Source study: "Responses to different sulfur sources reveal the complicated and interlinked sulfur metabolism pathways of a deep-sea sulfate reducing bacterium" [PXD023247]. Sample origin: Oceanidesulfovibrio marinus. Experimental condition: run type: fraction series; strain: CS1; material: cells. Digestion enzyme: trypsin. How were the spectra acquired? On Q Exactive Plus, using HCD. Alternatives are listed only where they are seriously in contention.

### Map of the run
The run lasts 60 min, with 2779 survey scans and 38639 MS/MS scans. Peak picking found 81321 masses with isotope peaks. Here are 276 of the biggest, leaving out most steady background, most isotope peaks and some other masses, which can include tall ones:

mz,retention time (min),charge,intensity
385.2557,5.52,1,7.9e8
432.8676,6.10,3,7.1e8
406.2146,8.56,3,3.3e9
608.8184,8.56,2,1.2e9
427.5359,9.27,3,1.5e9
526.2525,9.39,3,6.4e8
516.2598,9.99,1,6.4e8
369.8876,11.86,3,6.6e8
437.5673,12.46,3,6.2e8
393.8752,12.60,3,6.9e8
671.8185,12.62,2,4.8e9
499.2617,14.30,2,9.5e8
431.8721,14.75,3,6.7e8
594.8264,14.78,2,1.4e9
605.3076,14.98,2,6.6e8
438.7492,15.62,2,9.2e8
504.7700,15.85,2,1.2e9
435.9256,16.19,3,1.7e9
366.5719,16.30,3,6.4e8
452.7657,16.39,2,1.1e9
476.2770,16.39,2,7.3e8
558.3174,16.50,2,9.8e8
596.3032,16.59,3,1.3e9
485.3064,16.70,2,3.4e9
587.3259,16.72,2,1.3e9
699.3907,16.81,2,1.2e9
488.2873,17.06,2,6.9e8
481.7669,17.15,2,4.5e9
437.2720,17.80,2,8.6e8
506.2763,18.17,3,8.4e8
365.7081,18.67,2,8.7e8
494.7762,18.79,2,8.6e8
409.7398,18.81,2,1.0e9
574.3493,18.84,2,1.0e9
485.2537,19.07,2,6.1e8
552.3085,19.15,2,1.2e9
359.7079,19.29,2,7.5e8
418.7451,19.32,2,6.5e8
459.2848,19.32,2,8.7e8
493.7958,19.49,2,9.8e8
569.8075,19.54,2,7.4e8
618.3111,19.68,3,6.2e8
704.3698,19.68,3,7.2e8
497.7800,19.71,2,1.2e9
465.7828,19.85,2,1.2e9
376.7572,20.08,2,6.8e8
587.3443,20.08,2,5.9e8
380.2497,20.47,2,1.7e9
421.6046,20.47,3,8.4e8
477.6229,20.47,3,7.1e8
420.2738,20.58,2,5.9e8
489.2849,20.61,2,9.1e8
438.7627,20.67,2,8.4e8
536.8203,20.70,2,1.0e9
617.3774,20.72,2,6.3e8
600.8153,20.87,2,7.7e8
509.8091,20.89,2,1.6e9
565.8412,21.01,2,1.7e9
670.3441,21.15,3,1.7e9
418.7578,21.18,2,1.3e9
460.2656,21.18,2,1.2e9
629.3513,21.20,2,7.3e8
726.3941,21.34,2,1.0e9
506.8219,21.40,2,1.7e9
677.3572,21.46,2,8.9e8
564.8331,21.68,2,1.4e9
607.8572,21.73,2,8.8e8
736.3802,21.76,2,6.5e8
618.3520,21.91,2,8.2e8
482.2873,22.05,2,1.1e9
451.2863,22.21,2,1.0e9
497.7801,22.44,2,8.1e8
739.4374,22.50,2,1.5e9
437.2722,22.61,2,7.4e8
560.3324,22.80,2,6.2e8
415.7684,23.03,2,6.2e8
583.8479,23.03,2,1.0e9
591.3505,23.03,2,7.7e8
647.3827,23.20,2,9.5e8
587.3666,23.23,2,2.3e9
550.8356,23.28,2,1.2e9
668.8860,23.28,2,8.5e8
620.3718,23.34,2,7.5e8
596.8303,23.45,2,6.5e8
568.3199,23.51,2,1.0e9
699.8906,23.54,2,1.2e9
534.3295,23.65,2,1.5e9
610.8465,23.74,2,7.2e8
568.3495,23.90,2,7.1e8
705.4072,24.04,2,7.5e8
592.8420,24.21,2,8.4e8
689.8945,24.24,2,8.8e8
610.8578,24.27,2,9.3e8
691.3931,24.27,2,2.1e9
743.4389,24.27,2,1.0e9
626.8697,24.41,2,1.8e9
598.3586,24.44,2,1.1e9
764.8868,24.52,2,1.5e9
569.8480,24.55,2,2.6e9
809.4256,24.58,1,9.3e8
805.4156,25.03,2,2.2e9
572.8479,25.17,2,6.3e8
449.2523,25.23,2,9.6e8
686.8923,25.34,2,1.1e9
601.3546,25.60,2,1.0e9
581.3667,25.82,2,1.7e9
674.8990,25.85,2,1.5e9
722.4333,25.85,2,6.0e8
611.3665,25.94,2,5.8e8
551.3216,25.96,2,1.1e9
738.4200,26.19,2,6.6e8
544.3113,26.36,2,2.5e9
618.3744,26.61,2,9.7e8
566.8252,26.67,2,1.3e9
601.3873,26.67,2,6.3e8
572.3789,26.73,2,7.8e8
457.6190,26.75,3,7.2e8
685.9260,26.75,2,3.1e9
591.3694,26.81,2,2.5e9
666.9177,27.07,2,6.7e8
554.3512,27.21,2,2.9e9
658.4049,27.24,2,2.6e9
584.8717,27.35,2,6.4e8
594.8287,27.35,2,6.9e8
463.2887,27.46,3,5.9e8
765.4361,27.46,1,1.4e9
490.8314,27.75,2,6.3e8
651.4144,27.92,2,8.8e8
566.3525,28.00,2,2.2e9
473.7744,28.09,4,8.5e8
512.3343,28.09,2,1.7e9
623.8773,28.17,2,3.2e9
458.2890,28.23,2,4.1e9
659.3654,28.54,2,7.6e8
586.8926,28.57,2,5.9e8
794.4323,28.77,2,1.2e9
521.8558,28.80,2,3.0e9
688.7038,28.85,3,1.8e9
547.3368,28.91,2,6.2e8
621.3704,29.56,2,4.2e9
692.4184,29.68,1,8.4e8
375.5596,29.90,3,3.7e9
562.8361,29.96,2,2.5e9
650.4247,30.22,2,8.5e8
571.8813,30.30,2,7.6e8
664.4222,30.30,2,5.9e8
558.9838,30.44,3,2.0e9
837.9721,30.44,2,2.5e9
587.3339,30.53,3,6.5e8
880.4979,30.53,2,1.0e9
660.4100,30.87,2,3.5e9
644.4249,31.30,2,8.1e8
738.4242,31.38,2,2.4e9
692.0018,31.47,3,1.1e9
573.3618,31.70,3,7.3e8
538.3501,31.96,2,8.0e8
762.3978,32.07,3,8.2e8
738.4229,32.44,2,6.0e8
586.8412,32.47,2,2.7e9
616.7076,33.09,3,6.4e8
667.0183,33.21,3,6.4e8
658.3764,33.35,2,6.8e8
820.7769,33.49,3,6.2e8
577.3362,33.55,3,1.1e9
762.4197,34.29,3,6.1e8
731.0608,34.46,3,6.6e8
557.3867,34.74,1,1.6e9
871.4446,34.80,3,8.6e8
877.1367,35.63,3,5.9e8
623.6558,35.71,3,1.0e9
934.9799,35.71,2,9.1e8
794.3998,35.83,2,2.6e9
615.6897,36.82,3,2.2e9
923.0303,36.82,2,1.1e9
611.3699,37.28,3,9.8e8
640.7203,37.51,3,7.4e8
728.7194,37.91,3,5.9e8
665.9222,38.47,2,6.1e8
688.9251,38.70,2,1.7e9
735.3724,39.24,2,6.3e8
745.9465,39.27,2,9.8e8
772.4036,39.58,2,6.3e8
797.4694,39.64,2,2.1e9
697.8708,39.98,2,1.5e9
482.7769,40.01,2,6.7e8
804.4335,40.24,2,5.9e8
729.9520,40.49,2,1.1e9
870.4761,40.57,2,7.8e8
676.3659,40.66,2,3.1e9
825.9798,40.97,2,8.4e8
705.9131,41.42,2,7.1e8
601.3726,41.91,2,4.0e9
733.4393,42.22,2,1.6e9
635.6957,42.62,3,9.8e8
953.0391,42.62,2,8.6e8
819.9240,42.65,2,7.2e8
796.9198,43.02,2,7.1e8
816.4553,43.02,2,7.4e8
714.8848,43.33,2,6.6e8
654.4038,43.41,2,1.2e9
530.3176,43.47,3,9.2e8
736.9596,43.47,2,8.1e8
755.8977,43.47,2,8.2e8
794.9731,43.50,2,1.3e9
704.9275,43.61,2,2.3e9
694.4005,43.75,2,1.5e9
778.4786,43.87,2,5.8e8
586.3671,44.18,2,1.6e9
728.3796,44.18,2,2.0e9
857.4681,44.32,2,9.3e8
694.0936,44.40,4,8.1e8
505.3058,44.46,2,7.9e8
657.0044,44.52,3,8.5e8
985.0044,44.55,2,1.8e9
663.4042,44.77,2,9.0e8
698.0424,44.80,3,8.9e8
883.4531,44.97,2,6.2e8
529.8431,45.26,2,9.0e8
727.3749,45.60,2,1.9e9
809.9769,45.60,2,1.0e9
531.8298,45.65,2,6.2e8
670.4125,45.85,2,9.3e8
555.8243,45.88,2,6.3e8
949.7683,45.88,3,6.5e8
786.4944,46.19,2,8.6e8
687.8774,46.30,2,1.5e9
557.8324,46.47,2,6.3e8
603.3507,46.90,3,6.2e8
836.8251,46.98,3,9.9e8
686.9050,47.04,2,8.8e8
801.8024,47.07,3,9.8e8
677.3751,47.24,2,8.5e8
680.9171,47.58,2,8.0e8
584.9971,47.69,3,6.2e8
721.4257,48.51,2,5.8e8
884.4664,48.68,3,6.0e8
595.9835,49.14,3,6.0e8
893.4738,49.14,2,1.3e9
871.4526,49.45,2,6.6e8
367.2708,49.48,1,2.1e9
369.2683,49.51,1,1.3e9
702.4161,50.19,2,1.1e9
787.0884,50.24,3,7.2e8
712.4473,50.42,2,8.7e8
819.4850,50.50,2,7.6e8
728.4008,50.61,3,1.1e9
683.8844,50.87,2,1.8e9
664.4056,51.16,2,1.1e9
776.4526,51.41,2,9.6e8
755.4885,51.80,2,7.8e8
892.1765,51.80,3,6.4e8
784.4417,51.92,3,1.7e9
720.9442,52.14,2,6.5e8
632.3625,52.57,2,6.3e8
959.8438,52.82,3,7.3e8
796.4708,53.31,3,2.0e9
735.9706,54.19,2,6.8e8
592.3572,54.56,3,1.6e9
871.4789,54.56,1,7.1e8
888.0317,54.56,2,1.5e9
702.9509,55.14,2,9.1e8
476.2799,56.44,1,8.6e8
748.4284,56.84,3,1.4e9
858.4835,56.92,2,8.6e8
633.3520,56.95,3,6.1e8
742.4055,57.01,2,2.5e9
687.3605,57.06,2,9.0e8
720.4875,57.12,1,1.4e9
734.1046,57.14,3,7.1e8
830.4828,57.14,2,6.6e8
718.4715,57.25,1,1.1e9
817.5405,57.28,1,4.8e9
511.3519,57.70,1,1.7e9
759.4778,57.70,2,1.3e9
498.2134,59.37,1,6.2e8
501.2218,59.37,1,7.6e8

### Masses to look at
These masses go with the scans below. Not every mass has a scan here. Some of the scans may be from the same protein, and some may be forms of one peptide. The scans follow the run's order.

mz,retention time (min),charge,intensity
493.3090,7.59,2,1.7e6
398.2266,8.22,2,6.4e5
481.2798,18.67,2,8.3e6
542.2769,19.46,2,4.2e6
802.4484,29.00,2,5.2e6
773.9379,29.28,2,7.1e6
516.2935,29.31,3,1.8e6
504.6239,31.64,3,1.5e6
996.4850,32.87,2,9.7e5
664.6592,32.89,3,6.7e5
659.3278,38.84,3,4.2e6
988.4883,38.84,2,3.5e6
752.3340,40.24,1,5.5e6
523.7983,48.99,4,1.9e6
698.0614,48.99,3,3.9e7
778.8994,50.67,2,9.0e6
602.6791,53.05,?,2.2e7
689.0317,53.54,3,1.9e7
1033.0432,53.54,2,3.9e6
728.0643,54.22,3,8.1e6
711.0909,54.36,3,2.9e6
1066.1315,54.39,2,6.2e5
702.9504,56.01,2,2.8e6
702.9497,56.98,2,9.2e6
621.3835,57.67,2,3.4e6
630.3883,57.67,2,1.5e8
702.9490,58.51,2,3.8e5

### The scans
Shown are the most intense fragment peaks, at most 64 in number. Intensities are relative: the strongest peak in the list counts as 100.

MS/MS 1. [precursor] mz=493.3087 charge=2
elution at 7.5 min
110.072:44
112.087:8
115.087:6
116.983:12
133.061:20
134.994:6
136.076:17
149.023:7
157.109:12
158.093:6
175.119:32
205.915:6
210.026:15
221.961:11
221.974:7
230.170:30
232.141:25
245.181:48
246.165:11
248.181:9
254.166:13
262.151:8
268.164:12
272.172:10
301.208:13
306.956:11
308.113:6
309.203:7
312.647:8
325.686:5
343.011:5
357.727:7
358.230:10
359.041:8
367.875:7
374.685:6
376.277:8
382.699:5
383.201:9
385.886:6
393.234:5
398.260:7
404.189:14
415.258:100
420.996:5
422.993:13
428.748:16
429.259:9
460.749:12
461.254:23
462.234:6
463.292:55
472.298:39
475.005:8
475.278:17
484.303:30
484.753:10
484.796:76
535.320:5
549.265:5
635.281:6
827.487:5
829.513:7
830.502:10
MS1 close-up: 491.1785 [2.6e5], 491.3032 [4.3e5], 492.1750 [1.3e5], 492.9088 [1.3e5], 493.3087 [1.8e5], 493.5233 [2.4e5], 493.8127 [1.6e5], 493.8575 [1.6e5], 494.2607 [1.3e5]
Fragment annotation:
- y1, 175.12
- y2, 262.15
- b1, 301.21
- b2, 358.23
- y1-18, 157.11
- y1-17, 158.09
- prec-18^2, 484.30
- prec-17^2, 484.80
- imm. R-17, 112.09
- tag ion, 230.17
Match: [+229.1629]-AGRPLSR
Reliability: 40%
Source protein: Yip1 domain-containing protein (E8L03_00490, A0ABX6NA69), if the peptide is right

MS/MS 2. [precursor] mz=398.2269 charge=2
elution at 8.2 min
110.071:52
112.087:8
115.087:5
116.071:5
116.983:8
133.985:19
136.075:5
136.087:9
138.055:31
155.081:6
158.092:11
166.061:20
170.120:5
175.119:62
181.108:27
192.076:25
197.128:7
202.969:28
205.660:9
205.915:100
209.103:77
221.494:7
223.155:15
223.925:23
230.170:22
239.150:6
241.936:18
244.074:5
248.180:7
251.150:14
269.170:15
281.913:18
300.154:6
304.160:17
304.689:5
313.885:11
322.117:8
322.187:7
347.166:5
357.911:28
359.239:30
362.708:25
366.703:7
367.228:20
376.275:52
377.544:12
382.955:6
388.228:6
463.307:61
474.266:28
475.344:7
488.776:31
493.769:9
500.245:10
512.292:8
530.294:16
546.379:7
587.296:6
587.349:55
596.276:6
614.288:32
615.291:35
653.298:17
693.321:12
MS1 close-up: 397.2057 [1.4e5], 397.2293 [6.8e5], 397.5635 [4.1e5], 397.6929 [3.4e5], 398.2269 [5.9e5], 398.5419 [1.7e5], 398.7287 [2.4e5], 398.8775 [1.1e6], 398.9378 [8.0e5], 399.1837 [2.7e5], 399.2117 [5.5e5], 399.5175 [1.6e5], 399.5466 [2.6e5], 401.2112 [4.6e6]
Fragment annotation:
- y1, 175.12
- y3, 359.24
- y4, 474.27
- y5, 587.35
- y6^2, 362.71
- b2, 209.10
- b3, 322.19
- y1-17, 158.09
- a2, 181.11
- internal-IDA, 300.15
- imm. H, 110.07
- imm. R-17, 112.09
Match: AHIDALR
Reliability: 98%
Source protein: Purine nucleoside phosphorylase (E8L03_03545, A0ABX6NBT3)

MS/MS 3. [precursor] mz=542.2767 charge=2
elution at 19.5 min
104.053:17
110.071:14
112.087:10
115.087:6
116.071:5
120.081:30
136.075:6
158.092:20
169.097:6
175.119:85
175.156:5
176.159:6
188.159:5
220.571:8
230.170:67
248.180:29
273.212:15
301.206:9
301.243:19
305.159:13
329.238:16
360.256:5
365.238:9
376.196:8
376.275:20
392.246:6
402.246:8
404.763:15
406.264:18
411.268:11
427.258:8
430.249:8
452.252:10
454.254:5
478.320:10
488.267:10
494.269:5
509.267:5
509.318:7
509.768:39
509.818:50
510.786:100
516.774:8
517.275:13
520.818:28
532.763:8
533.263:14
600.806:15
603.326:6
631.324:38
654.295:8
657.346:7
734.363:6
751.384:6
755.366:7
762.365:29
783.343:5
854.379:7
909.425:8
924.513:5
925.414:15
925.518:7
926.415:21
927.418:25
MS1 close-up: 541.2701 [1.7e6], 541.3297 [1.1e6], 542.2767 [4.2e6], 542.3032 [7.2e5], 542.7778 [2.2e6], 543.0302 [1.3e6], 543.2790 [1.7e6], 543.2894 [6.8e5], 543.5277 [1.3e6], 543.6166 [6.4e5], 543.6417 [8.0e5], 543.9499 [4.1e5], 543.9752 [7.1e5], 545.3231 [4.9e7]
Fragment annotation:
- y1, 175.12
- y5, 654.30
- y6, 783.34
- b1, 301.21
- b2, 430.25
- b3, 517.28
- b4, 631.32
- b5, 762.37
- b6, 909.43
- y1-17, 158.09
- y2-17, 305.16
- a1, 273.21
- a4, 603.33
- prec-18^2, 533.26
- imm. M, 104.05
- imm. R-17, 112.09
- imm. F, 120.08
- tag ion, 230.17
Match: [+229.1629]-AESNMFR
Reliability: 99%
Source protein: Purine nucleoside phosphorylase (E8L03_03545, A0ABX6NBT3)

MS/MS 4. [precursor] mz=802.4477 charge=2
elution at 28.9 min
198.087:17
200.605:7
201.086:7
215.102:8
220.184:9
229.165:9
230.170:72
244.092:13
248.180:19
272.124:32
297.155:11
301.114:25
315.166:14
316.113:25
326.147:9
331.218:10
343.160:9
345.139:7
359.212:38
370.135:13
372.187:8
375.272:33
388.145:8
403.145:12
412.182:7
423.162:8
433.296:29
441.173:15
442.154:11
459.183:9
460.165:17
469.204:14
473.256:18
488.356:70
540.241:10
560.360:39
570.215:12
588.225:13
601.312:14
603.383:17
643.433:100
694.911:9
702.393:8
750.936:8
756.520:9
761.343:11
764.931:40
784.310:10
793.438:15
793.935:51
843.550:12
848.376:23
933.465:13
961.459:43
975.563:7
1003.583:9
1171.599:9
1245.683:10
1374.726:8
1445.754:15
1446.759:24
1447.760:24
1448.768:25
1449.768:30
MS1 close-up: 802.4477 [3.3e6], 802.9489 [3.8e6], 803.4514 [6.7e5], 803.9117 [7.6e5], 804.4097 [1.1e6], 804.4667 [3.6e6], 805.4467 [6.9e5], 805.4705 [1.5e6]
Fragment annotation:
- y2, 433.30
- y4, 643.43
- y5, 756.52
- y6, 843.55
- y7, 1003.58
- y9, 1245.68
- b1, 359.21
- b2, 473.26
- b3, 601.31
- b4, 761.34
- b5, 848.38
- b6, 961.46
- b8, 1171.60
- b9^2, 764.93
- a1, 331.22
- a6, 933.47
- prec-18^2, 793.44
- prec-17^2, 793.94
- tag ion, 230.17
Match: [+229.1629]-ENQC[+57.0215]SLPLK[+229.1629]G
Reliability: 99%
Source protein: HD domain-containing protein (E8L03_05645, A0ABX6NDX7)

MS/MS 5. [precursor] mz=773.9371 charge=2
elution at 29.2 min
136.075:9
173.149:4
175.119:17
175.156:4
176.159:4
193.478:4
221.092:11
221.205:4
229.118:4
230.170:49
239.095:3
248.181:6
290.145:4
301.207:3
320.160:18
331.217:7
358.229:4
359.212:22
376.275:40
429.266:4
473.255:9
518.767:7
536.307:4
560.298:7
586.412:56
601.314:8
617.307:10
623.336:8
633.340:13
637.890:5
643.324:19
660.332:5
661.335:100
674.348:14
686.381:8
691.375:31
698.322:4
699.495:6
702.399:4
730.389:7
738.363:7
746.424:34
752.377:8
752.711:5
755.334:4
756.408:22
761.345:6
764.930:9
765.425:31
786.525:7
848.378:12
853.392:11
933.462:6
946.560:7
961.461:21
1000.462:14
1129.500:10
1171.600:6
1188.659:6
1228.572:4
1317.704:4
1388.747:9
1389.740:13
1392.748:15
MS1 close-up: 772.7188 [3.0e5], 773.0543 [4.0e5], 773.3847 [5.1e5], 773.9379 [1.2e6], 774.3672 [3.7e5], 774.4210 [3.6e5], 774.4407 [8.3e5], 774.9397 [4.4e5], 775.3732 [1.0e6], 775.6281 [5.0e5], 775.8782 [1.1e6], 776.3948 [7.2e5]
Against scan 4, the neutral mass is about 57.02 Da lighter. Recurring here: scan 4's b1, b2, b3, b4, b5, b6 and b8. Shifted by that mass: that scan's y2 to 376.28 (y1 here), y4 to 586.41 (y3 here), y5 to 699.50 (y4 here), y6 to 786.53 (y5 here), y7 to 946.56 (y6 here).
Fragment annotation:
- y1, 376.28
- y3, 586.41
- y4, 699.50
- y5, 786.53
- y6, 946.56
- y8, 1188.66
- b1, 359.21
- b2, 473.26
- b3, 601.31
- b4, 761.35
- b5, 848.38
- b6, 961.46
- b8, 1171.60
- a1, 331.22
- a6, 933.46
- prec-18^2, 764.93
- prec-17^2, 765.43
- tag ion, 230.17
Match: [+229.1629]-ENQC[+57.0215]SLPLK[+229.1629]
Reliability: 99%
Source protein: HD domain-containing protein (E8L03_05645, A0ABX6NDX7)

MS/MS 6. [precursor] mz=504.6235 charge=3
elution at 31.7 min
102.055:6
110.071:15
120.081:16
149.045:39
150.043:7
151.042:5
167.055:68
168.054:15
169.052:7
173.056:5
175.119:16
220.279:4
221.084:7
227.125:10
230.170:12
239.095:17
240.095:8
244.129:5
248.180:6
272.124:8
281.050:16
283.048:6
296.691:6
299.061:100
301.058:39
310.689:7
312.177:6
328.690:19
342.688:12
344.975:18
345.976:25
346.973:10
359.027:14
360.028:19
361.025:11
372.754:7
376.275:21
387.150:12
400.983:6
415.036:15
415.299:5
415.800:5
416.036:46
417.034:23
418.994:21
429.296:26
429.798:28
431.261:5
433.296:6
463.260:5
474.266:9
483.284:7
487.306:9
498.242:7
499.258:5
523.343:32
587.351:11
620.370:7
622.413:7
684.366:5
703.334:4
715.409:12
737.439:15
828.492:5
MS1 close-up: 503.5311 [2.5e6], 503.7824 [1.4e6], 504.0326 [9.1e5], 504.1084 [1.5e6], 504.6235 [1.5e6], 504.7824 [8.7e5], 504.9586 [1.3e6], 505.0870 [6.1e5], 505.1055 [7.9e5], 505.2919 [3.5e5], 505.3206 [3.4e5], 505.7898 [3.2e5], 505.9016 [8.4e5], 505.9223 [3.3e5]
Fragment annotation:
- y1, 175.12
- y4, 474.27
- y5, 587.35
- y6, 715.41
- y7, 828.49
- y8^2, 483.28
- b4, 684.37
- b4^2, 342.69
- b6^2, 463.26
- b4-64, 620.37
- imm. E, 102.06
- imm. H, 110.07
- tag ion, 230.17
Match: [+229.1629]-LM[+15.9949]GHIQIGLER
Reliability: 90%
Source protein: HD domain-containing protein (E8L03_05645, A0ABX6NDX7)

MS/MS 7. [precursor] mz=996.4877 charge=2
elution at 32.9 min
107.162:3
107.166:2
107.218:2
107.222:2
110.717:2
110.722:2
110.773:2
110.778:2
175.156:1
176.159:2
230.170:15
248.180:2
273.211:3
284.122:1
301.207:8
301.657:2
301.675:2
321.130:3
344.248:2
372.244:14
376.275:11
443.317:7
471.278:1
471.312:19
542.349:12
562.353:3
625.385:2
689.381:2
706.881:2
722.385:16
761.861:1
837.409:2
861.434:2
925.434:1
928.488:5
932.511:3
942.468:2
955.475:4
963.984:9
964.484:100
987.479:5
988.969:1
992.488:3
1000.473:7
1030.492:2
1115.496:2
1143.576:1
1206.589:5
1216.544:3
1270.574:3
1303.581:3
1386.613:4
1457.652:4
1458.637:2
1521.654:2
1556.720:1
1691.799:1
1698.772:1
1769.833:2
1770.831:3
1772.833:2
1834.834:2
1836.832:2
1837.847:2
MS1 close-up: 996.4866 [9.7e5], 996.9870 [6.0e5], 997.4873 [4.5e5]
Fragment annotation:
- y1, 376.28
- y2, 562.35
- y3, 722.39
- y4, 837.41
- y5, 1000.47
- y6, 1115.50
- y7, 1216.54
- y8, 1303.58
- y10, 1521.65
- b1, 301.21
- b2, 372.24
- b3, 471.31
- b4, 542.35
- b5, 689.38
- b8, 992.49
- b10, 1270.57
- y9-64, 1386.61
- y10-64, 1457.65
- y11-64, 1556.72
- b5-64, 625.39
- b8-64, 928.49
- b10-64, 1206.59
- a1, 273.21
- a2, 344.25
- a3, 443.32
- prec-64^2, 964.48
- prec-18^2, 987.48
- tag ion, 230.17
Match: [+229.1629]-AAVAM[+15.9949]STDYDC[+57.0215]WK[+229.1629]
Reliability: 99%
Source protein: Purine nucleoside phosphorylase (E8L03_03545, A0ABX6NBT3)

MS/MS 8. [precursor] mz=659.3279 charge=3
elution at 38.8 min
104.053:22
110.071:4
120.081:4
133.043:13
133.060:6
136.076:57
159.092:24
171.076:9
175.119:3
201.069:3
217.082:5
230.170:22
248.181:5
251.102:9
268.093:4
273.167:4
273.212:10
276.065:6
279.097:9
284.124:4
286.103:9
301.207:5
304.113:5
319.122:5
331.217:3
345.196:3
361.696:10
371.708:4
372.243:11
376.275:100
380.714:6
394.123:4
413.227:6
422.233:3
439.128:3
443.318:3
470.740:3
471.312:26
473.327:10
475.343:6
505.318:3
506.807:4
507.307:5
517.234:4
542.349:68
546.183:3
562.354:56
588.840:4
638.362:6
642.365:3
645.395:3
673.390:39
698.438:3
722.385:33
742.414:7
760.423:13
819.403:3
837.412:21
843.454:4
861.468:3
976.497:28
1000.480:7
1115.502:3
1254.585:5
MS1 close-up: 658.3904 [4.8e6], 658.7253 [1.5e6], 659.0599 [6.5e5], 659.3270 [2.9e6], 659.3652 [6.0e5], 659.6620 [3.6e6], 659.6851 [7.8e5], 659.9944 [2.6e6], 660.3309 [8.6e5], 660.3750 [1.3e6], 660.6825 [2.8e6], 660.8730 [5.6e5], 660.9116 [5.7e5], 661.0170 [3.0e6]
Against scan 7, the neutral mass is about 16.00 Da lighter. Recurring here: that scan's b3, b4, y1, y2, y3, y4, y5 and y6. Moved by the same mass: scan 7's b5 to 673.39, b8 to 976.50, b10 to 1254.59.
Fragment annotation:
- y1, 376.28
- y2, 562.35
- y3, 722.39
- y3^2, 361.70
- y4, 837.41
- y5, 1000.48
- y6, 1115.50
- b1, 301.21
- b2, 372.24
- b3, 471.31
- b4, 542.35
- b5, 673.39
- b6, 760.42
- b7, 861.47
- b8, 976.50
- b10, 1254.59
- y2-17^2, 273.17
- y4-18, 819.40
- b6-18, 742.41
- b7-18, 843.45
- a1, 273.21
- a3, 443.32
- a5, 645.40
- internal-TD, 217.08
- internal-DY-28, 251.10
- internal-DC[+57.0215], 276.07
- internal-DY, 279.10
- internal-STD-18, 286.10
- internal-STD, 304.11
- internal-DYD, 394.12
- internal-YDC[+57.0215], 439.13
- imm. M, 104.05
- imm. C(cam), 133.04
- imm. Y, 136.08
- imm. W, 159.09
- tag ion, 230.17
Match: [+229.1629]-AAVAMSTDYDC[+57.0215]WK[+229.1629]
Reliability: 99%
Source protein: Purine nucleoside phosphorylase (E8L03_03545, A0ABX6NBT3)

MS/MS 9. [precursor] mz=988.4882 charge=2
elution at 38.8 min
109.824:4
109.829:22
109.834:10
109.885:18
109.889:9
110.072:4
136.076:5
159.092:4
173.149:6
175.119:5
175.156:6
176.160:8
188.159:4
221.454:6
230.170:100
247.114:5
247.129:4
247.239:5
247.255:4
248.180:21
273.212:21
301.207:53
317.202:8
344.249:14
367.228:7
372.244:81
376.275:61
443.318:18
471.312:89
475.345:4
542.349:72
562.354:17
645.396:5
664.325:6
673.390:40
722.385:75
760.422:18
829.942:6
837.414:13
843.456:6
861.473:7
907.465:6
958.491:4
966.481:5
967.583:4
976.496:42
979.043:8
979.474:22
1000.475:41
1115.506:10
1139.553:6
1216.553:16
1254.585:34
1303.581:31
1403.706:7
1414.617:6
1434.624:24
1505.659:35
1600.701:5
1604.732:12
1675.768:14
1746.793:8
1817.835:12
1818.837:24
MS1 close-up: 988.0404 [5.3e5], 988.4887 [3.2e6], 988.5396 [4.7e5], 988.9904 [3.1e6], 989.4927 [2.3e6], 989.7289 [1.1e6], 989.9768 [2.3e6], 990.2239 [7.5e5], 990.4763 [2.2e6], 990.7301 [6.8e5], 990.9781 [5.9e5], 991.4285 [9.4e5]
Same neutral mass as scan 8, in a different charge state and at about the same time. Shared peaks include that scan's b8, b10, y1, y2, y3, y4, y5 and y6.
Fragment annotation:
- y1, 376.28
- y2, 562.35
- y3, 722.39
- y4, 837.41
- y5, 1000.48
- y6, 1115.51
- y7, 1216.55
- y8, 1303.58
- y9, 1434.62
- y10, 1505.66
- y11, 1604.73
- y12, 1675.77
- b1, 301.21
- b2, 372.24
- b3, 471.31
- b4, 542.35
- b5, 673.39
- b6, 760.42
- b7, 861.47
- b8, 976.50
- b9, 1139.55
- b10, 1254.59
- b11, 1414.62
- b12, 1600.70
- b7-18, 843.46
- b8-18, 958.49
- a1, 273.21
- a2, 344.25
- a3, 443.32
- a5, 645.40
- prec-18^2, 979.47
- imm. Y, 136.08
- imm. W, 159.09
- tag ion, 230.17
Match: [+229.1629]-AAVAMSTDYDC[+57.0215]WK[+229.1629]
Reliability: 99%
Source protein: Purine nucleoside phosphorylase (E8L03_03545, A0ABX6NBT3)

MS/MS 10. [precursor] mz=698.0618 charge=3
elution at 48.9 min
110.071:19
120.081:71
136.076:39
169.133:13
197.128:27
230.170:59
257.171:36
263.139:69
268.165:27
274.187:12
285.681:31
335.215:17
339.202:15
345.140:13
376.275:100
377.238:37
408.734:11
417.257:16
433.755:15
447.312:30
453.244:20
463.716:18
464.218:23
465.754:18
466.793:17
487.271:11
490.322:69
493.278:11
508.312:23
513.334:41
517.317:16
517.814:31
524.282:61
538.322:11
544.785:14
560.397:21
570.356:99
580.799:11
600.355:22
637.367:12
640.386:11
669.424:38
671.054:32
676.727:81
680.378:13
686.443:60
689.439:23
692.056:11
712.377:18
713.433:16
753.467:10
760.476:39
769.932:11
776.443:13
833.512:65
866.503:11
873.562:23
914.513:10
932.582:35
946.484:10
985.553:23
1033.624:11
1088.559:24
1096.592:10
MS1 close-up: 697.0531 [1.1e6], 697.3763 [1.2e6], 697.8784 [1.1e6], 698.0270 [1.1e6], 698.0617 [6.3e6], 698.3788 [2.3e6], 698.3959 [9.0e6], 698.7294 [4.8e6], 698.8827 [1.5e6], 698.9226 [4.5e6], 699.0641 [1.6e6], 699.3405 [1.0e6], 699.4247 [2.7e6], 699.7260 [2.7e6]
Fragment annotation:
- y1, 376.28
- y2, 513.33
- y2^2, 257.17
- y3, 570.36
- y3^2, 285.68
- y4, 669.42
- y4^2, 335.22
- y5^2, 408.73
- y6^2, 465.75
- y8^2, 580.80
- b1, 377.24
- b2, 490.32
- b4, 686.44
- b5, 833.51
- b6, 932.58
- b7, 1033.62
- y6-64, 866.50
- y6-64^2, 433.76
- y8-64, 1096.59
- prec-64^3, 676.73
- prec-18^3, 692.06
- internal-PV-28, 169.13
- internal-PV, 197.13
- internal-TEN, 345.14
- imm. H, 110.07
- imm. F, 120.08
- tag ion, 230.17
Match: [+229.1629]-FIPVFVTENM[+15.9949]VGHK[+229.1629]
Reliability: 99%
Source protein: Small ribosomal subunit protein uS19 (rpsS, A0A6P1ZCM3)

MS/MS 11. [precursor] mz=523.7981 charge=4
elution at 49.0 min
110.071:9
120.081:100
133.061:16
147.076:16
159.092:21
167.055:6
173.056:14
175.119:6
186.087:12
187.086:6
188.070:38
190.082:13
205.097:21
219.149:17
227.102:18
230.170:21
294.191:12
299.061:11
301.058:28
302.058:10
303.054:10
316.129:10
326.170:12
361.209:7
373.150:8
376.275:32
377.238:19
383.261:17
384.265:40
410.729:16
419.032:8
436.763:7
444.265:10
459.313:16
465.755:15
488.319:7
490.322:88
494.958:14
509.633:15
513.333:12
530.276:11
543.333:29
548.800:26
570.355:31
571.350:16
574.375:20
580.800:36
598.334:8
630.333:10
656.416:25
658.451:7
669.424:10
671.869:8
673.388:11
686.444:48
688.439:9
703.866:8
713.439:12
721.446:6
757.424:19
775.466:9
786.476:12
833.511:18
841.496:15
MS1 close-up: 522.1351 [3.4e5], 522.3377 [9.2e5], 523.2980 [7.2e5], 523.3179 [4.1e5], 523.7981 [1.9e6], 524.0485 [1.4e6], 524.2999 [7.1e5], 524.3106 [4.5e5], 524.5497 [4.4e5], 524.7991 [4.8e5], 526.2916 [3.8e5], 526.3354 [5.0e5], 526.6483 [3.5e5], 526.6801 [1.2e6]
The same neutral mass as scan 10, in a different charge state and at about the same time. Recurring here: that scan's b4, b5, y1, y2, y3, y4, y6^2 and y8^2.
Fragment annotation:
- y1, 376.28
- y2, 513.33
- y3, 570.36
- y4, 669.42
- y6^2, 465.76
- y7^2, 530.28
- y8^2, 580.80
- y9^2, 630.33
- y10^2, 703.87
- b1, 377.24
- b2, 490.32
- b4, 686.44
- b5, 833.51
- y8-64^2, 548.80
- y9-64^2, 598.33
- y10-64^2, 671.87
- a4, 658.45
- imm. H, 110.07
- imm. F, 120.08
- tag ion, 230.17
Match: [+229.1629]-FIPVFVTENM[+15.9949]VGHK[+229.1629]
Reliability: 99%
Source protein: Small ribosomal subunit protein uS19 (rpsS, A0A6P1ZCM3)

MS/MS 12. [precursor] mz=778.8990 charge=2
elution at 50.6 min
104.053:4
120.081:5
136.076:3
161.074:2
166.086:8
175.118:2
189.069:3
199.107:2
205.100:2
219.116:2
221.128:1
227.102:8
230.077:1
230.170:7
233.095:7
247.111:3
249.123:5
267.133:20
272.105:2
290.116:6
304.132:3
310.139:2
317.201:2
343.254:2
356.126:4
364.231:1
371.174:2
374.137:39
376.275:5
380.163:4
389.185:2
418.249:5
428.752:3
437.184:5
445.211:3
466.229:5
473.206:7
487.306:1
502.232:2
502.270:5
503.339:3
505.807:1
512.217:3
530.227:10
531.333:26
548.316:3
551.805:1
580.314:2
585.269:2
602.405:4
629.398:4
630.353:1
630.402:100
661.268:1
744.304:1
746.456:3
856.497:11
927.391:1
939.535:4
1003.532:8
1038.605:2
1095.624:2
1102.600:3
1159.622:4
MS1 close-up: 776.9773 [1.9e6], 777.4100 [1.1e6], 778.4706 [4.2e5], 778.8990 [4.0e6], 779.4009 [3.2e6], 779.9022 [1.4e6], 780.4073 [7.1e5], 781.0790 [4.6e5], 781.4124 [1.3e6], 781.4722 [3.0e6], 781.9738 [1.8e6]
Fragment annotation:
- y1, 166.09
- y2, 267.13
- y8, 927.39
- b1, 317.20
- b2, 418.25
- b3, 531.33
- b4, 630.40
- b6, 856.50
- b7, 1003.53
- b8, 1102.60
- b9, 1159.62
- y2-18, 249.12
- y3-18, 380.16
- y4-18, 437.18
- b7-64, 939.54
- b8-64, 1038.61
- b9-64, 1095.62
- a3, 503.34
- a4, 602.41
- internal-GM-28, 161.07
- internal-GM, 189.07
- internal-PE-28, 199.11
- internal-MT-28, 205.10
- internal-M[+15.9949]V-28, 219.12
- internal-PE, 227.10
- internal-MT, 233.10
- internal-M[+15.9949]V, 247.11
- internal-GMT-18, 272.11
- internal-GMT, 290.12
- internal-M[+15.9949]VG, 304.13
- internal-PEM[+15.9949]-18, 356.13
- internal-PEM[+15.9949], 374.14
- internal-VGMT, 389.19
- internal-VPEM[+15.9949], 473.21
- internal-PEM[+15.9949]VG, 530.23
- internal-PEM[+15.9949]VGM, 661.27
- imm. M, 104.05
- imm. F, 120.08
- tag ion, 230.17
Match: [+229.1629]-STIVPEM[+15.9949]VGMTF
Reliability: 99%
Source protein: Small ribosomal subunit protein uS19 (rpsS, A0A6P1ZCM3)

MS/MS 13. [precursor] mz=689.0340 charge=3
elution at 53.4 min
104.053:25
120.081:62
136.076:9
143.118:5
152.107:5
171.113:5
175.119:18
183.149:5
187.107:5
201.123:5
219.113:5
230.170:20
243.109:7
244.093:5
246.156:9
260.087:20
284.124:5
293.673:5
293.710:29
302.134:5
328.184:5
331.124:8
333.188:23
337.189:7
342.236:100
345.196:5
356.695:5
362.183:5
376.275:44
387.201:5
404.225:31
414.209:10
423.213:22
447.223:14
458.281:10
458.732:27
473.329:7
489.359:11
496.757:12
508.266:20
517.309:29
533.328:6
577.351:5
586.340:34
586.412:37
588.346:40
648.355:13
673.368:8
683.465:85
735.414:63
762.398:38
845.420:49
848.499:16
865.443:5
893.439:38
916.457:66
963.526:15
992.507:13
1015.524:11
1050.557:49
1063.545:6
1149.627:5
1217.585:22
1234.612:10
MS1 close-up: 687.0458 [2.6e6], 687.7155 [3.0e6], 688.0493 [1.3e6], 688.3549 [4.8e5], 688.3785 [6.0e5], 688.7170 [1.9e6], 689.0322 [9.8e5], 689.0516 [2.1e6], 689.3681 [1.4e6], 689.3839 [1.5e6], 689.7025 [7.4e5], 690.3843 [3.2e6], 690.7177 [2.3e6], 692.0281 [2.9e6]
Fragment annotation:
- y1, 175.12
- y2, 246.16
- y3, 333.19
- y4, 404.23
- y5, 517.31
- y6, 588.35
- y7, 735.41
- y8, 848.50
- y9, 963.53
- y10, 1050.56
- y11, 1149.63
- b1, 345.20
- b2, 458.28
- b3, 586.34
- b4, 673.37
- b6, 845.42
- b7, 916.46
- b8, 1015.52
- b10, 1217.59
- y4-17, 387.20
- internal-AV-28, 143.12
- internal-AV, 171.11
- internal-VS, 187.11
- internal-FA, 219.11
- internal-GDA, 244.09
- internal-SGD, 260.09
- internal-VSD-18, 284.12
- internal-VSD, 302.13
- internal-SGDA, 331.12
- internal-DIFA, 447.22
- imm. F, 120.08
- tag ion, 230.17
Match: [+229.1629]-DLQSGDAVSDIFAIASAR
Reliability: 99%
Source protein: HD domain-containing protein (E8L03_05645, A0ABX6NDX7)
Probably mixed in: [+229.1629]-GFVDNMVAGGGFPPIK[+229.1629], 3+, precursor 688.72. Ions: y1 376.28, y2 489.36, b3 533.33, y3 586.41, b4 648.36, y4 683.47, b5 762.40, b6 893.44, b7 992.51, b8 1063.55, b11 1234.61

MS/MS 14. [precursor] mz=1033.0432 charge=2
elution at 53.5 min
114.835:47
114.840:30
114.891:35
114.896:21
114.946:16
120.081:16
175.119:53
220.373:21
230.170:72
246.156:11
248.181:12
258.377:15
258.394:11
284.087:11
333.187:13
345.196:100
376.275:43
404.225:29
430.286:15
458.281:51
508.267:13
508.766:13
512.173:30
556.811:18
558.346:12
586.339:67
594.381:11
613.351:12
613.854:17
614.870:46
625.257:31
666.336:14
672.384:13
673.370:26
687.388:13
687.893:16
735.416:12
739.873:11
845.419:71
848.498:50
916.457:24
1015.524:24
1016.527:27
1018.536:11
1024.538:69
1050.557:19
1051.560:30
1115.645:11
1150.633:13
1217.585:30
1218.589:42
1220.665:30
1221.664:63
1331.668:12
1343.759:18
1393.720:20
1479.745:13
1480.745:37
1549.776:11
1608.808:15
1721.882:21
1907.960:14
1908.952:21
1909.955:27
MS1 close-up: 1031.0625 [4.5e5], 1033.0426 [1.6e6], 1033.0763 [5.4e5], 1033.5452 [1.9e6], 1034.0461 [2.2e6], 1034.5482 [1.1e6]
Same neutral mass as scan 13, at another charge and at about the same time. Recurring here: scan 13's b10, y1, y2, y3, y4, y7, y8 and y10.
Fragment annotation:
- y1, 175.12
- y2, 246.16
- y3, 333.19
- y4, 404.23
- y7, 735.42
- y8, 848.50
- y10, 1050.56
- y12, 1220.67
- y15, 1479.75
- b1, 345.20
- b2, 458.28
- b3, 586.34
- b4, 673.37
- b6, 845.42
- b7, 916.46
- b8, 1015.52
- b10, 1217.59
- a2, 430.29
- a3, 558.35
- imm. F, 120.08
- tag ion, 230.17
- b8+i, 1016.53
- b10+i, 1218.59
Match: [+229.1629]-DLQSGDAVSDIFAIASAR
Reliability: 99%
Source protein: HD domain-containing protein (E8L03_05645, A0ABX6NDX7)

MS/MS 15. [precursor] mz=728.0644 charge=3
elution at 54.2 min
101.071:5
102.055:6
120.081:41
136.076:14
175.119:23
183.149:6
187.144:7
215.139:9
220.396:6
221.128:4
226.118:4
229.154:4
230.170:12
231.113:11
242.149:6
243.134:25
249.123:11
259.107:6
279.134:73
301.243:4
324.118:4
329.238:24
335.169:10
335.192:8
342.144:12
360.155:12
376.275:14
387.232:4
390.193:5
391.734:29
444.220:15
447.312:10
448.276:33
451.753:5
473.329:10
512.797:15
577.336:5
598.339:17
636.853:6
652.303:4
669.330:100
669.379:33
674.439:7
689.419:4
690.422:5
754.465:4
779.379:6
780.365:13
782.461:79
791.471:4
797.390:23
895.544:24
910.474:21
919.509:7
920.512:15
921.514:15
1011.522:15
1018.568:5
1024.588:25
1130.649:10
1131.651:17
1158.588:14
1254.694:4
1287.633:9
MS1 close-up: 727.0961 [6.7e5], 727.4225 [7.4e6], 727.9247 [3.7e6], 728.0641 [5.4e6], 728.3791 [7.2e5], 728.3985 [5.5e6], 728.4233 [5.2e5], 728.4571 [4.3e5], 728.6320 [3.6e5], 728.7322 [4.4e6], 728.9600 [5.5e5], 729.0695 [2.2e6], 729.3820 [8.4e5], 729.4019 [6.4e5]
Fragment annotation:
- y1, 175.12
- y4, 444.22
- y6, 669.33
- y6^2, 335.17
- y7, 797.39
- y8, 910.47
- y9, 1011.52
- y10, 1158.59
- y11, 1287.63
- b1, 329.24
- b4, 598.34
- b5, 669.38
- b6, 782.46
- b7, 895.54
- b8, 1024.59
- y6-17, 652.30
- y7-18, 779.38
- y7-17, 780.37
- y7-18^2, 390.19
- b10-18, 1254.69
- a1, 301.24
- a6, 754.47
- internal-TL-28, 187.14
- internal-TL, 215.14
- internal-FT-28, 221.13
- internal-QP, 226.12
- internal-FT-18, 231.11
- internal-LQ, 242.15
- internal-LE, 243.13
- internal-FT, 249.12
- imm. Q, 101.07
- imm. E, 102.06
- imm. F, 120.08
- tag ion, 230.17
Match: [+229.1629]-VPGDALLEFTLQPQGPDR
Reliability: 99%
Source protein: SDR family oxidoreductase (E8L03_13655, A0ABX6NGZ9)

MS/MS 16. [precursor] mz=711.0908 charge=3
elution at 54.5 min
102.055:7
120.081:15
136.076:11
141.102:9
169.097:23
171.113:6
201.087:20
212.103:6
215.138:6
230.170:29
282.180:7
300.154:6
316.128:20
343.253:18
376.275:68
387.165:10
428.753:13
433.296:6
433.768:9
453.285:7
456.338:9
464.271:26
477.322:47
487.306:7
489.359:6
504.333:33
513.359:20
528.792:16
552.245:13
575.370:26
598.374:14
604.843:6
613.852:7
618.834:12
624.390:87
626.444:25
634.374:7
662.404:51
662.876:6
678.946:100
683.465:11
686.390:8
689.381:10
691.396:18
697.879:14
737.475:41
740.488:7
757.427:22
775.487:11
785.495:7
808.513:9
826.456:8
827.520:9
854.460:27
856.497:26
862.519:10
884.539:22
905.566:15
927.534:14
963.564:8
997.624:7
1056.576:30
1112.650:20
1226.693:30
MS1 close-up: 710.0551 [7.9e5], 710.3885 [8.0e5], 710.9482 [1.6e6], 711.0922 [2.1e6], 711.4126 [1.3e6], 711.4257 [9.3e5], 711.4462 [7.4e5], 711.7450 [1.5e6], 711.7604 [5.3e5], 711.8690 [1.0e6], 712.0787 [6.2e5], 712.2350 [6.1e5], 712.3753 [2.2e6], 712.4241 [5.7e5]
Fragment annotation:
- y1, 376.28
- y2, 477.32
- y3, 624.39
- y4, 737.48
- y5, 808.51
- y6, 905.57
- y6^2, 453.29
- b1, 343.25
- b3, 513.36
- b4, 626.44
- b5, 683.47
- b6, 740.49
- b7, 827.52
- b8, 884.54
- b9, 997.62
- b10, 1112.65
- b11, 1226.69
- internal-PAI, 282.18
- imm. F, 120.08
- tag ion, 230.17
Match: [+229.1629]-IGIIGGSGLDNPAIFTK[+229.1629]
Reliability: 99%
Source protein: Purine nucleoside phosphorylase (E8L03_03545, A0ABX6NBT3)

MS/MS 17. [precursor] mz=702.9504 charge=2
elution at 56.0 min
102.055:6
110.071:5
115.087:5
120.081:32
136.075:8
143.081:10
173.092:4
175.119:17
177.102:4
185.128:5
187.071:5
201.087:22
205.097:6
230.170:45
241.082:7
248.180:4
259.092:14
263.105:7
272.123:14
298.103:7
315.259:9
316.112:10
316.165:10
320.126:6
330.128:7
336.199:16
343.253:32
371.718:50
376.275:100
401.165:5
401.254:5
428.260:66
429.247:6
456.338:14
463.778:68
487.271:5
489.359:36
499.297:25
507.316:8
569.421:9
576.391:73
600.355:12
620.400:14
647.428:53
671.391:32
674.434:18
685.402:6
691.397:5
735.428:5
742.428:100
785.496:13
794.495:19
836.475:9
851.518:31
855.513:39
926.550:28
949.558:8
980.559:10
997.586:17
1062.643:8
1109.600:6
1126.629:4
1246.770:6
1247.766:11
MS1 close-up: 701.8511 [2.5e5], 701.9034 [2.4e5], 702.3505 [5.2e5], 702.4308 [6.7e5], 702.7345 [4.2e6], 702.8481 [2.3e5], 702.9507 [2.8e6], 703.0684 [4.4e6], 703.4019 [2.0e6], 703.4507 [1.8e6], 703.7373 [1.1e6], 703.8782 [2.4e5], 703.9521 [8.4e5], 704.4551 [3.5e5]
Fragment annotation:
- y1, 376.28
- y5, 836.48
- y6, 949.56
- y7, 1062.64
- b1, 343.25
- b2, 456.34
- b3, 569.42
- a1, 315.26
- imm. E, 102.06
- tag ion, 230.17
Match: [+229.1629]-LLLLAEM[+15.9949]K[+229.1629]
Reliability: 45%
Source protein: SDR family oxidoreductase (E8L03_13655, A0ABX6NGZ9), if the peptide is right

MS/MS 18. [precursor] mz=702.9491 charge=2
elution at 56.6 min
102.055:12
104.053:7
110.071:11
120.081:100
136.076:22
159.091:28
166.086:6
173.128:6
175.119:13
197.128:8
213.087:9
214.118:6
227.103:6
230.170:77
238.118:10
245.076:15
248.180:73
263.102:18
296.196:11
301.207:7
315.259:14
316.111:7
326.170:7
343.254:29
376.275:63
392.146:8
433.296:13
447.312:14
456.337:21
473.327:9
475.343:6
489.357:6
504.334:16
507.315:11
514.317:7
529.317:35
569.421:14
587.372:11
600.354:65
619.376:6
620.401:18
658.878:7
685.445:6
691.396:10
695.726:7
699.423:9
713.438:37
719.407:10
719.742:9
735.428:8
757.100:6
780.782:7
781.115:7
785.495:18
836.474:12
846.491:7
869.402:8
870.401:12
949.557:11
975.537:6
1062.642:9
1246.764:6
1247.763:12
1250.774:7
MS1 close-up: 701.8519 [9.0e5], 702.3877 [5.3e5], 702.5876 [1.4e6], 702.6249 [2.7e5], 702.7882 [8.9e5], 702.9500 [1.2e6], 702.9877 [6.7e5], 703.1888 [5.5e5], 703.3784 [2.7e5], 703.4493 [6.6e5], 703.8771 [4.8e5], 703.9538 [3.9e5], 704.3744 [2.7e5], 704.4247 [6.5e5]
Fragment annotation:
- y1, 376.28
- y5, 836.47
- y6, 949.56
- y7, 1062.64
- b1, 343.25
- b2, 456.34
- b3, 569.42
- a1, 315.26
- imm. E, 102.06
- imm. M, 104.05
- tag ion, 230.17
Match: [+229.1629]-LLLLAEM[+15.9949]K[+229.1629]
Reliability: 50%
Source protein: SDR family oxidoreductase (E8L03_13655, A0ABX6NGZ9), if the peptide is right

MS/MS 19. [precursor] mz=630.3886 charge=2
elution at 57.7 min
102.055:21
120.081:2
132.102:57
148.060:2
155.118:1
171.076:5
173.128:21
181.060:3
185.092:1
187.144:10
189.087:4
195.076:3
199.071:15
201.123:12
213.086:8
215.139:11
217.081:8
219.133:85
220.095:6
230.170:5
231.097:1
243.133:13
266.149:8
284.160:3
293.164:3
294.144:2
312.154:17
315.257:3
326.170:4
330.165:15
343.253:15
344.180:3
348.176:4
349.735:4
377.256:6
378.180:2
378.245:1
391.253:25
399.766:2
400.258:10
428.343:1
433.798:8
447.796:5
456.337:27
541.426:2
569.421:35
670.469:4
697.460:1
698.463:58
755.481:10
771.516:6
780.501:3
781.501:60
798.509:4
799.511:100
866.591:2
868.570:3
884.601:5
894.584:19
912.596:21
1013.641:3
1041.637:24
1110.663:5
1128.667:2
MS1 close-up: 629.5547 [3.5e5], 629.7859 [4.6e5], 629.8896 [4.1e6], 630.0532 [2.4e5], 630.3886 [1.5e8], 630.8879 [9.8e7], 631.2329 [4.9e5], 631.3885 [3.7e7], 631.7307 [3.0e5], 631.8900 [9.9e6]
Fragment annotation:
- y1, 132.10
- y2, 219.13
- y3, 348.18
- b1, 343.25
- b2, 456.34
- b3, 569.42
- b4, 698.46
- b5, 799.51
- b6, 912.60
- b7, 1041.64
- b8, 1128.67
- y2-18, 201.12
- y3-18, 330.17
- b5-18, 781.50
- b6-18, 894.58
- b8-18, 1110.66
- a1, 315.26
- a2, 428.34
- a3, 541.43
- a4, 670.47
- a5, 771.52
- a6, 884.60
- a7, 1013.64
- internal-TI-28, 187.14
- internal-ES-28, 189.09
- internal-ES-18, 199.07
- internal-ET-18, 213.09
- internal-TI, 215.14
- internal-ES, 217.08
- internal-ET, 231.10
- internal-LE, 243.13
- internal-LET-18, 326.17
- internal-LET, 344.18
- imm. E, 102.06
- tag ion, 230.17
Match: [+229.1629]-LLLETIESL
Reliability: 99%
Source protein: Purine nucleoside phosphorylase (E8L03_03545, A0ABX6NBT3)

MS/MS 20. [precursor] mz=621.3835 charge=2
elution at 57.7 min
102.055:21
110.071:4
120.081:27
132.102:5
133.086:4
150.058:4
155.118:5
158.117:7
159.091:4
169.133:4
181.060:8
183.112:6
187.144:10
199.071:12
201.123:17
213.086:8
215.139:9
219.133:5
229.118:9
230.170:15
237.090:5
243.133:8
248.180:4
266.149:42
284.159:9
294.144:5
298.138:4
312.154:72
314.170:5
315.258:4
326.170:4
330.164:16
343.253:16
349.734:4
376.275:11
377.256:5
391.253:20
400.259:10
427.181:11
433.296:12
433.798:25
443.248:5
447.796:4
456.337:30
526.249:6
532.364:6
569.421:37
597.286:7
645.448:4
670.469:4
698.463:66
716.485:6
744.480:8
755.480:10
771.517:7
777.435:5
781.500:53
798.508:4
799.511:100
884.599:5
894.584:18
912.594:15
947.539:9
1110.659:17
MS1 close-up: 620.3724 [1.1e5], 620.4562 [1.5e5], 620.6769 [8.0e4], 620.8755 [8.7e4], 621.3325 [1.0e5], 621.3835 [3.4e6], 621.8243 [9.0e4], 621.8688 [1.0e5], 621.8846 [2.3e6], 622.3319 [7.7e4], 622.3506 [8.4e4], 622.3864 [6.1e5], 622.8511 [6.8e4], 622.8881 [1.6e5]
Against scan 19, the neutral mass is about 18.01 Da lighter. Shared peaks include that scan's b1, b2, b3, b4, b5, b6 and y1. Moved by the same mass: that scan's b8 to 1110.66, y2 to 201.12, y3 to 330.16.
Fragment annotation:
- y1, 132.10
- y2, 201.12
- y3, 330.16
- y4, 443.25
- b1, 343.25
- b2, 456.34
- b3, 569.42
- b4, 698.46
- b5, 799.51
- b6, 912.59
- b8, 1110.66
- y2-18, 183.11
- y3-18, 312.15
- b5-18, 781.50
- b6-18, 894.58
- a1, 315.26
- a4, 670.47
- a5, 771.52
- a6, 884.60
- internal-ES[-18.0106]-18, 181.06
- internal-TI-28, 187.14
- internal-ES[-18.0106], 199.07
- internal-TI, 215.14
- internal-LE, 243.13
- imm. E, 102.06
- tag ion, 230.17
Match: [+229.1629]-LLLETIES[-18.0106]L
Reliability: 70%
Close rivals: [+229.1629]-LLLETIE[-18.0106]SL (20%)
Localization is not certain.
Source protein: Purine nucleoside phosphorylase (E8L03_03545, A0ABX6NBT3)

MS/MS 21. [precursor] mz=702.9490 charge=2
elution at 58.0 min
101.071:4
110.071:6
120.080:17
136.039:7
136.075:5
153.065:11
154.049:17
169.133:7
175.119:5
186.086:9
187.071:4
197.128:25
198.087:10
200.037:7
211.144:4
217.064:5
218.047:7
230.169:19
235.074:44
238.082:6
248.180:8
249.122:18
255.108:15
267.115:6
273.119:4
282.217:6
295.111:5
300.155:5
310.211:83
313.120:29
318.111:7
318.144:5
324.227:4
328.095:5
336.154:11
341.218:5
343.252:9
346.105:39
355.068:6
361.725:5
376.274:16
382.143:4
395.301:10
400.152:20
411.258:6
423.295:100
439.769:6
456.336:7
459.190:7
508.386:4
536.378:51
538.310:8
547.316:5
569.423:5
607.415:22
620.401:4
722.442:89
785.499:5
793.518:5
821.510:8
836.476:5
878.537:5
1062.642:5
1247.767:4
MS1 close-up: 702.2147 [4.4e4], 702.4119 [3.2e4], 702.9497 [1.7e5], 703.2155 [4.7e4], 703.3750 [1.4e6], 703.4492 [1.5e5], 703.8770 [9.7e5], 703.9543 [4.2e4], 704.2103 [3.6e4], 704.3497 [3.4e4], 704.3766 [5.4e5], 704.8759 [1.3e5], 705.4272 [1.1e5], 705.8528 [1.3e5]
Fragment annotation:
- y1, 376.27
- y5, 836.48
- y7, 1062.64
- b1, 343.25
- b2, 456.34
- b3, 569.42
- tag ion, 230.17
Match: [+229.1629]-LLLLAEM[+15.9949]K[+229.1629]
Reliability: 30%
Source protein: SDR family oxidoreductase (E8L03_13655, A0ABX6NGZ9), if the peptide is right

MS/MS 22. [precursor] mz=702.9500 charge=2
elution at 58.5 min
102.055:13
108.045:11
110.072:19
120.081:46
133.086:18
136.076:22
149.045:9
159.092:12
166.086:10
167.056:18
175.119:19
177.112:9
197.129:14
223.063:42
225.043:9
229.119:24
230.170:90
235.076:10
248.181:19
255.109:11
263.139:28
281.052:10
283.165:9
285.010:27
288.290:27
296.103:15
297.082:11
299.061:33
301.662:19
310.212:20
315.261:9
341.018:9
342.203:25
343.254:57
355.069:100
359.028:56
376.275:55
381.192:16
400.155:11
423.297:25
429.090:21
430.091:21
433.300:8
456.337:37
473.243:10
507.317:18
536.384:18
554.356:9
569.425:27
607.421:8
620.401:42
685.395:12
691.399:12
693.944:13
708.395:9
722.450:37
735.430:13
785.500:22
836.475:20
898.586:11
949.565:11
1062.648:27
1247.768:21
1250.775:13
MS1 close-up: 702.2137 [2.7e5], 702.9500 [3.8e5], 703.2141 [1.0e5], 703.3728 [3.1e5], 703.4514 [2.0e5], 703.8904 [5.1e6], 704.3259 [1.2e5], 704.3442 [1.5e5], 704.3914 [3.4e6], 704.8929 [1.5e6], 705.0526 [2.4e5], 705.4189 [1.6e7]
Fragment annotation:
- y1, 376.28
- y5, 836.48
- y6, 949.57
- y7, 1062.65
- b1, 343.25
- b2, 456.34
- b3, 569.43
- a1, 315.26
- prec-18^2, 693.94
- imm. E, 102.06
- tag ion, 230.17
Match: [+229.1629]-LLLLAEM[+15.9949]K[+229.1629]
Reliability: 45%
Source protein: SDR family oxidoreductase (E8L03_13655, A0ABX6NGZ9), if the peptide is right

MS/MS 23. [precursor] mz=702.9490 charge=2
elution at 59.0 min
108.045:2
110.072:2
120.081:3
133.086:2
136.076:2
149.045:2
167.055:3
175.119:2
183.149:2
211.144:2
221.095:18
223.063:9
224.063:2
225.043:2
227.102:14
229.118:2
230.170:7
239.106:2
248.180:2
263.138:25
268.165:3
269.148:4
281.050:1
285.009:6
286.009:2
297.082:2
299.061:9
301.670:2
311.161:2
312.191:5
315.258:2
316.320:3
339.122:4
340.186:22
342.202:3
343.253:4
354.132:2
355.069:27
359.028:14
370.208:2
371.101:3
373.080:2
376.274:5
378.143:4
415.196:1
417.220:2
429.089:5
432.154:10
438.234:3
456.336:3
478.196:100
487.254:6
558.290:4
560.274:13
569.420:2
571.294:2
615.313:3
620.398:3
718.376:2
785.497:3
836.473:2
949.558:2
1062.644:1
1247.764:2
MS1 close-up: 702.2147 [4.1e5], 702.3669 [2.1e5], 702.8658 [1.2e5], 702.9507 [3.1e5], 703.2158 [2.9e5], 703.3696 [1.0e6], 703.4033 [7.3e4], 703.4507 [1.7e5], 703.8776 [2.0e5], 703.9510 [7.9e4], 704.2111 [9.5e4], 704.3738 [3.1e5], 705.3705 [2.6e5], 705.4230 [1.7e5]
Fragment annotation:
- y1, 376.27
- y5, 836.47
- y6, 949.56
- y7, 1062.64
- b1, 343.25
- b2, 456.34
- b3, 569.42
- a1, 315.26
- tag ion, 230.17
Match: [+229.1629]-LLLLAEM[+15.9949]K[+229.1629]
Reliability: 50%
Source protein: SDR family oxidoreductase (E8L03_13655, A0ABX6NGZ9), if the peptide is right

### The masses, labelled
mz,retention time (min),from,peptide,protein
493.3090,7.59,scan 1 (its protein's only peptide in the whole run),[+229.1629]-AGRPLSR (only a guess),"Yip1 domain-containing protein (A0ABX6NA69), if the peptide is right (rests on one peptide)"
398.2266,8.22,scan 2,AHIDALR,Purine nucleoside phosphorylase (A0ABX6NBT3)
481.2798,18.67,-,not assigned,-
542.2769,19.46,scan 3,[+229.1629]-AESNMFR,Purine nucleoside phosphorylase (A0ABX6NBT3)
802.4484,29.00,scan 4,[+229.1629]-ENQC[+57.0215]SLPLK[+229.1629]G,HD domain-containing protein (A0ABX6NDX7)
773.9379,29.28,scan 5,[+229.1629]-ENQC[+57.0215]SLPLK[+229.1629],HD domain-containing protein (A0ABX6NDX7)
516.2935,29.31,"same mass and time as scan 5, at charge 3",[+229.1629]-ENQC[+57.0215]SLPLK[+229.1629],HD domain-containing protein (A0ABX6NDX7)
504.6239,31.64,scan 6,[+229.1629]-LM[+15.9949]GHIQIGLER,HD domain-containing protein (A0ABX6NDX7)
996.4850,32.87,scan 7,[+229.1629]-AAVAM[+15.9949]STDYDC[+57.0215]WK[+229.1629],Purine nucleoside phosphorylase (A0ABX6NBT3)
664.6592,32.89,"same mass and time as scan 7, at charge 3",[+229.1629]-AAVAM[+15.9949]STDYDC[+57.0215]WK[+229.1629],Purine nucleoside phosphorylase (A0ABX6NBT3)
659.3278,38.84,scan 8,[+229.1629]-AAVAMSTDYDC[+57.0215]WK[+229.1629],Purine nucleoside phosphorylase (A0ABX6NBT3)
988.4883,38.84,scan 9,[+229.1629]-AAVAMSTDYDC[+57.0215]WK[+229.1629],Purine nucleoside phosphorylase (A0ABX6NBT3)
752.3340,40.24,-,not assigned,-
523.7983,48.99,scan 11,[+229.1629]-FIPVFVTENM[+15.9949]VGHK[+229.1629],rpsS
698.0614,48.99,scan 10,[+229.1629]-FIPVFVTENM[+15.9949]VGHK[+229.1629],rpsS
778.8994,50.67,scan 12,[+229.1629]-STIVPEM[+15.9949]VGMTF,rpsS
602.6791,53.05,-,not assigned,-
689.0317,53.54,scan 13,[+229.1629]-DLQSGDAVSDIFAIASAR,HD domain-containing protein (A0ABX6NDX7)
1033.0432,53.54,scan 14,[+229.1629]-DLQSGDAVSDIFAIASAR,HD domain-containing protein (A0ABX6NDX7)
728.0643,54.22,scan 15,[+229.1629]-VPGDALLEFTLQPQGPDR,SDR family oxidoreductase (A0ABX6NGZ9)
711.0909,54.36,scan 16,[+229.1629]-IGIIGGSGLDNPAIFTK[+229.1629],Purine nucleoside phosphorylase (A0ABX6NBT3)
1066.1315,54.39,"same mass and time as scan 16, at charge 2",[+229.1629]-IGIIGGSGLDNPAIFTK[+229.1629],Purine nucleoside phosphorylase (A0ABX6NBT3)
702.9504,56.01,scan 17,[+229.1629]-LLLLAEM[+15.9949]K[+229.1629] (only a guess),"SDR family oxidoreductase (A0ABX6NGZ9), if the peptide is right"
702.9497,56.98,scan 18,[+229.1629]-LLLLAEM[+15.9949]K[+229.1629] (only a guess),"SDR family oxidoreductase (A0ABX6NGZ9), if the peptide is right"
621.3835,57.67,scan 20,[+229.1629]-LLLETIES[-18.0106]L (site uncertain),Purine nucleoside phosphorylase (A0ABX6NBT3)
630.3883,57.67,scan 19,[+229.1629]-LLLETIESL,Purine nucleoside phosphorylase (A0ABX6NBT3)
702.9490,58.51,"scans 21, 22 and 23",[+229.1629]-LLLLAEM[+15.9949]K[+229.1629] (uncertain),"SDR family oxidoreductase (A0ABX6NGZ9), if the peptide is right"

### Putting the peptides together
- Scans 2, 3, 7, 8, 9, 16, 19 and 20: 5 peptides of Purine nucleoside phosphorylase (E8L03_03545, A0ABX6NBT3). These scans cover residues 4-20, 68-74, 171-177, 203-215 and 240-248 of its 248 residues.
- Scans 4, 5, 6, 13 and 14: 4 peptides of HD domain-containing protein (E8L03_05645, A0ABX6NDX7). These scans cover residues 21-38, 247-257 and 374-383 of its 383 residues.
- Scans 10, 11 and 12: 2 peptides of Small ribosomal subunit protein uS19 (rpsS, A0A6P1ZCM3). These scans cover residues 38-49 and 57-70 of its 93 residues.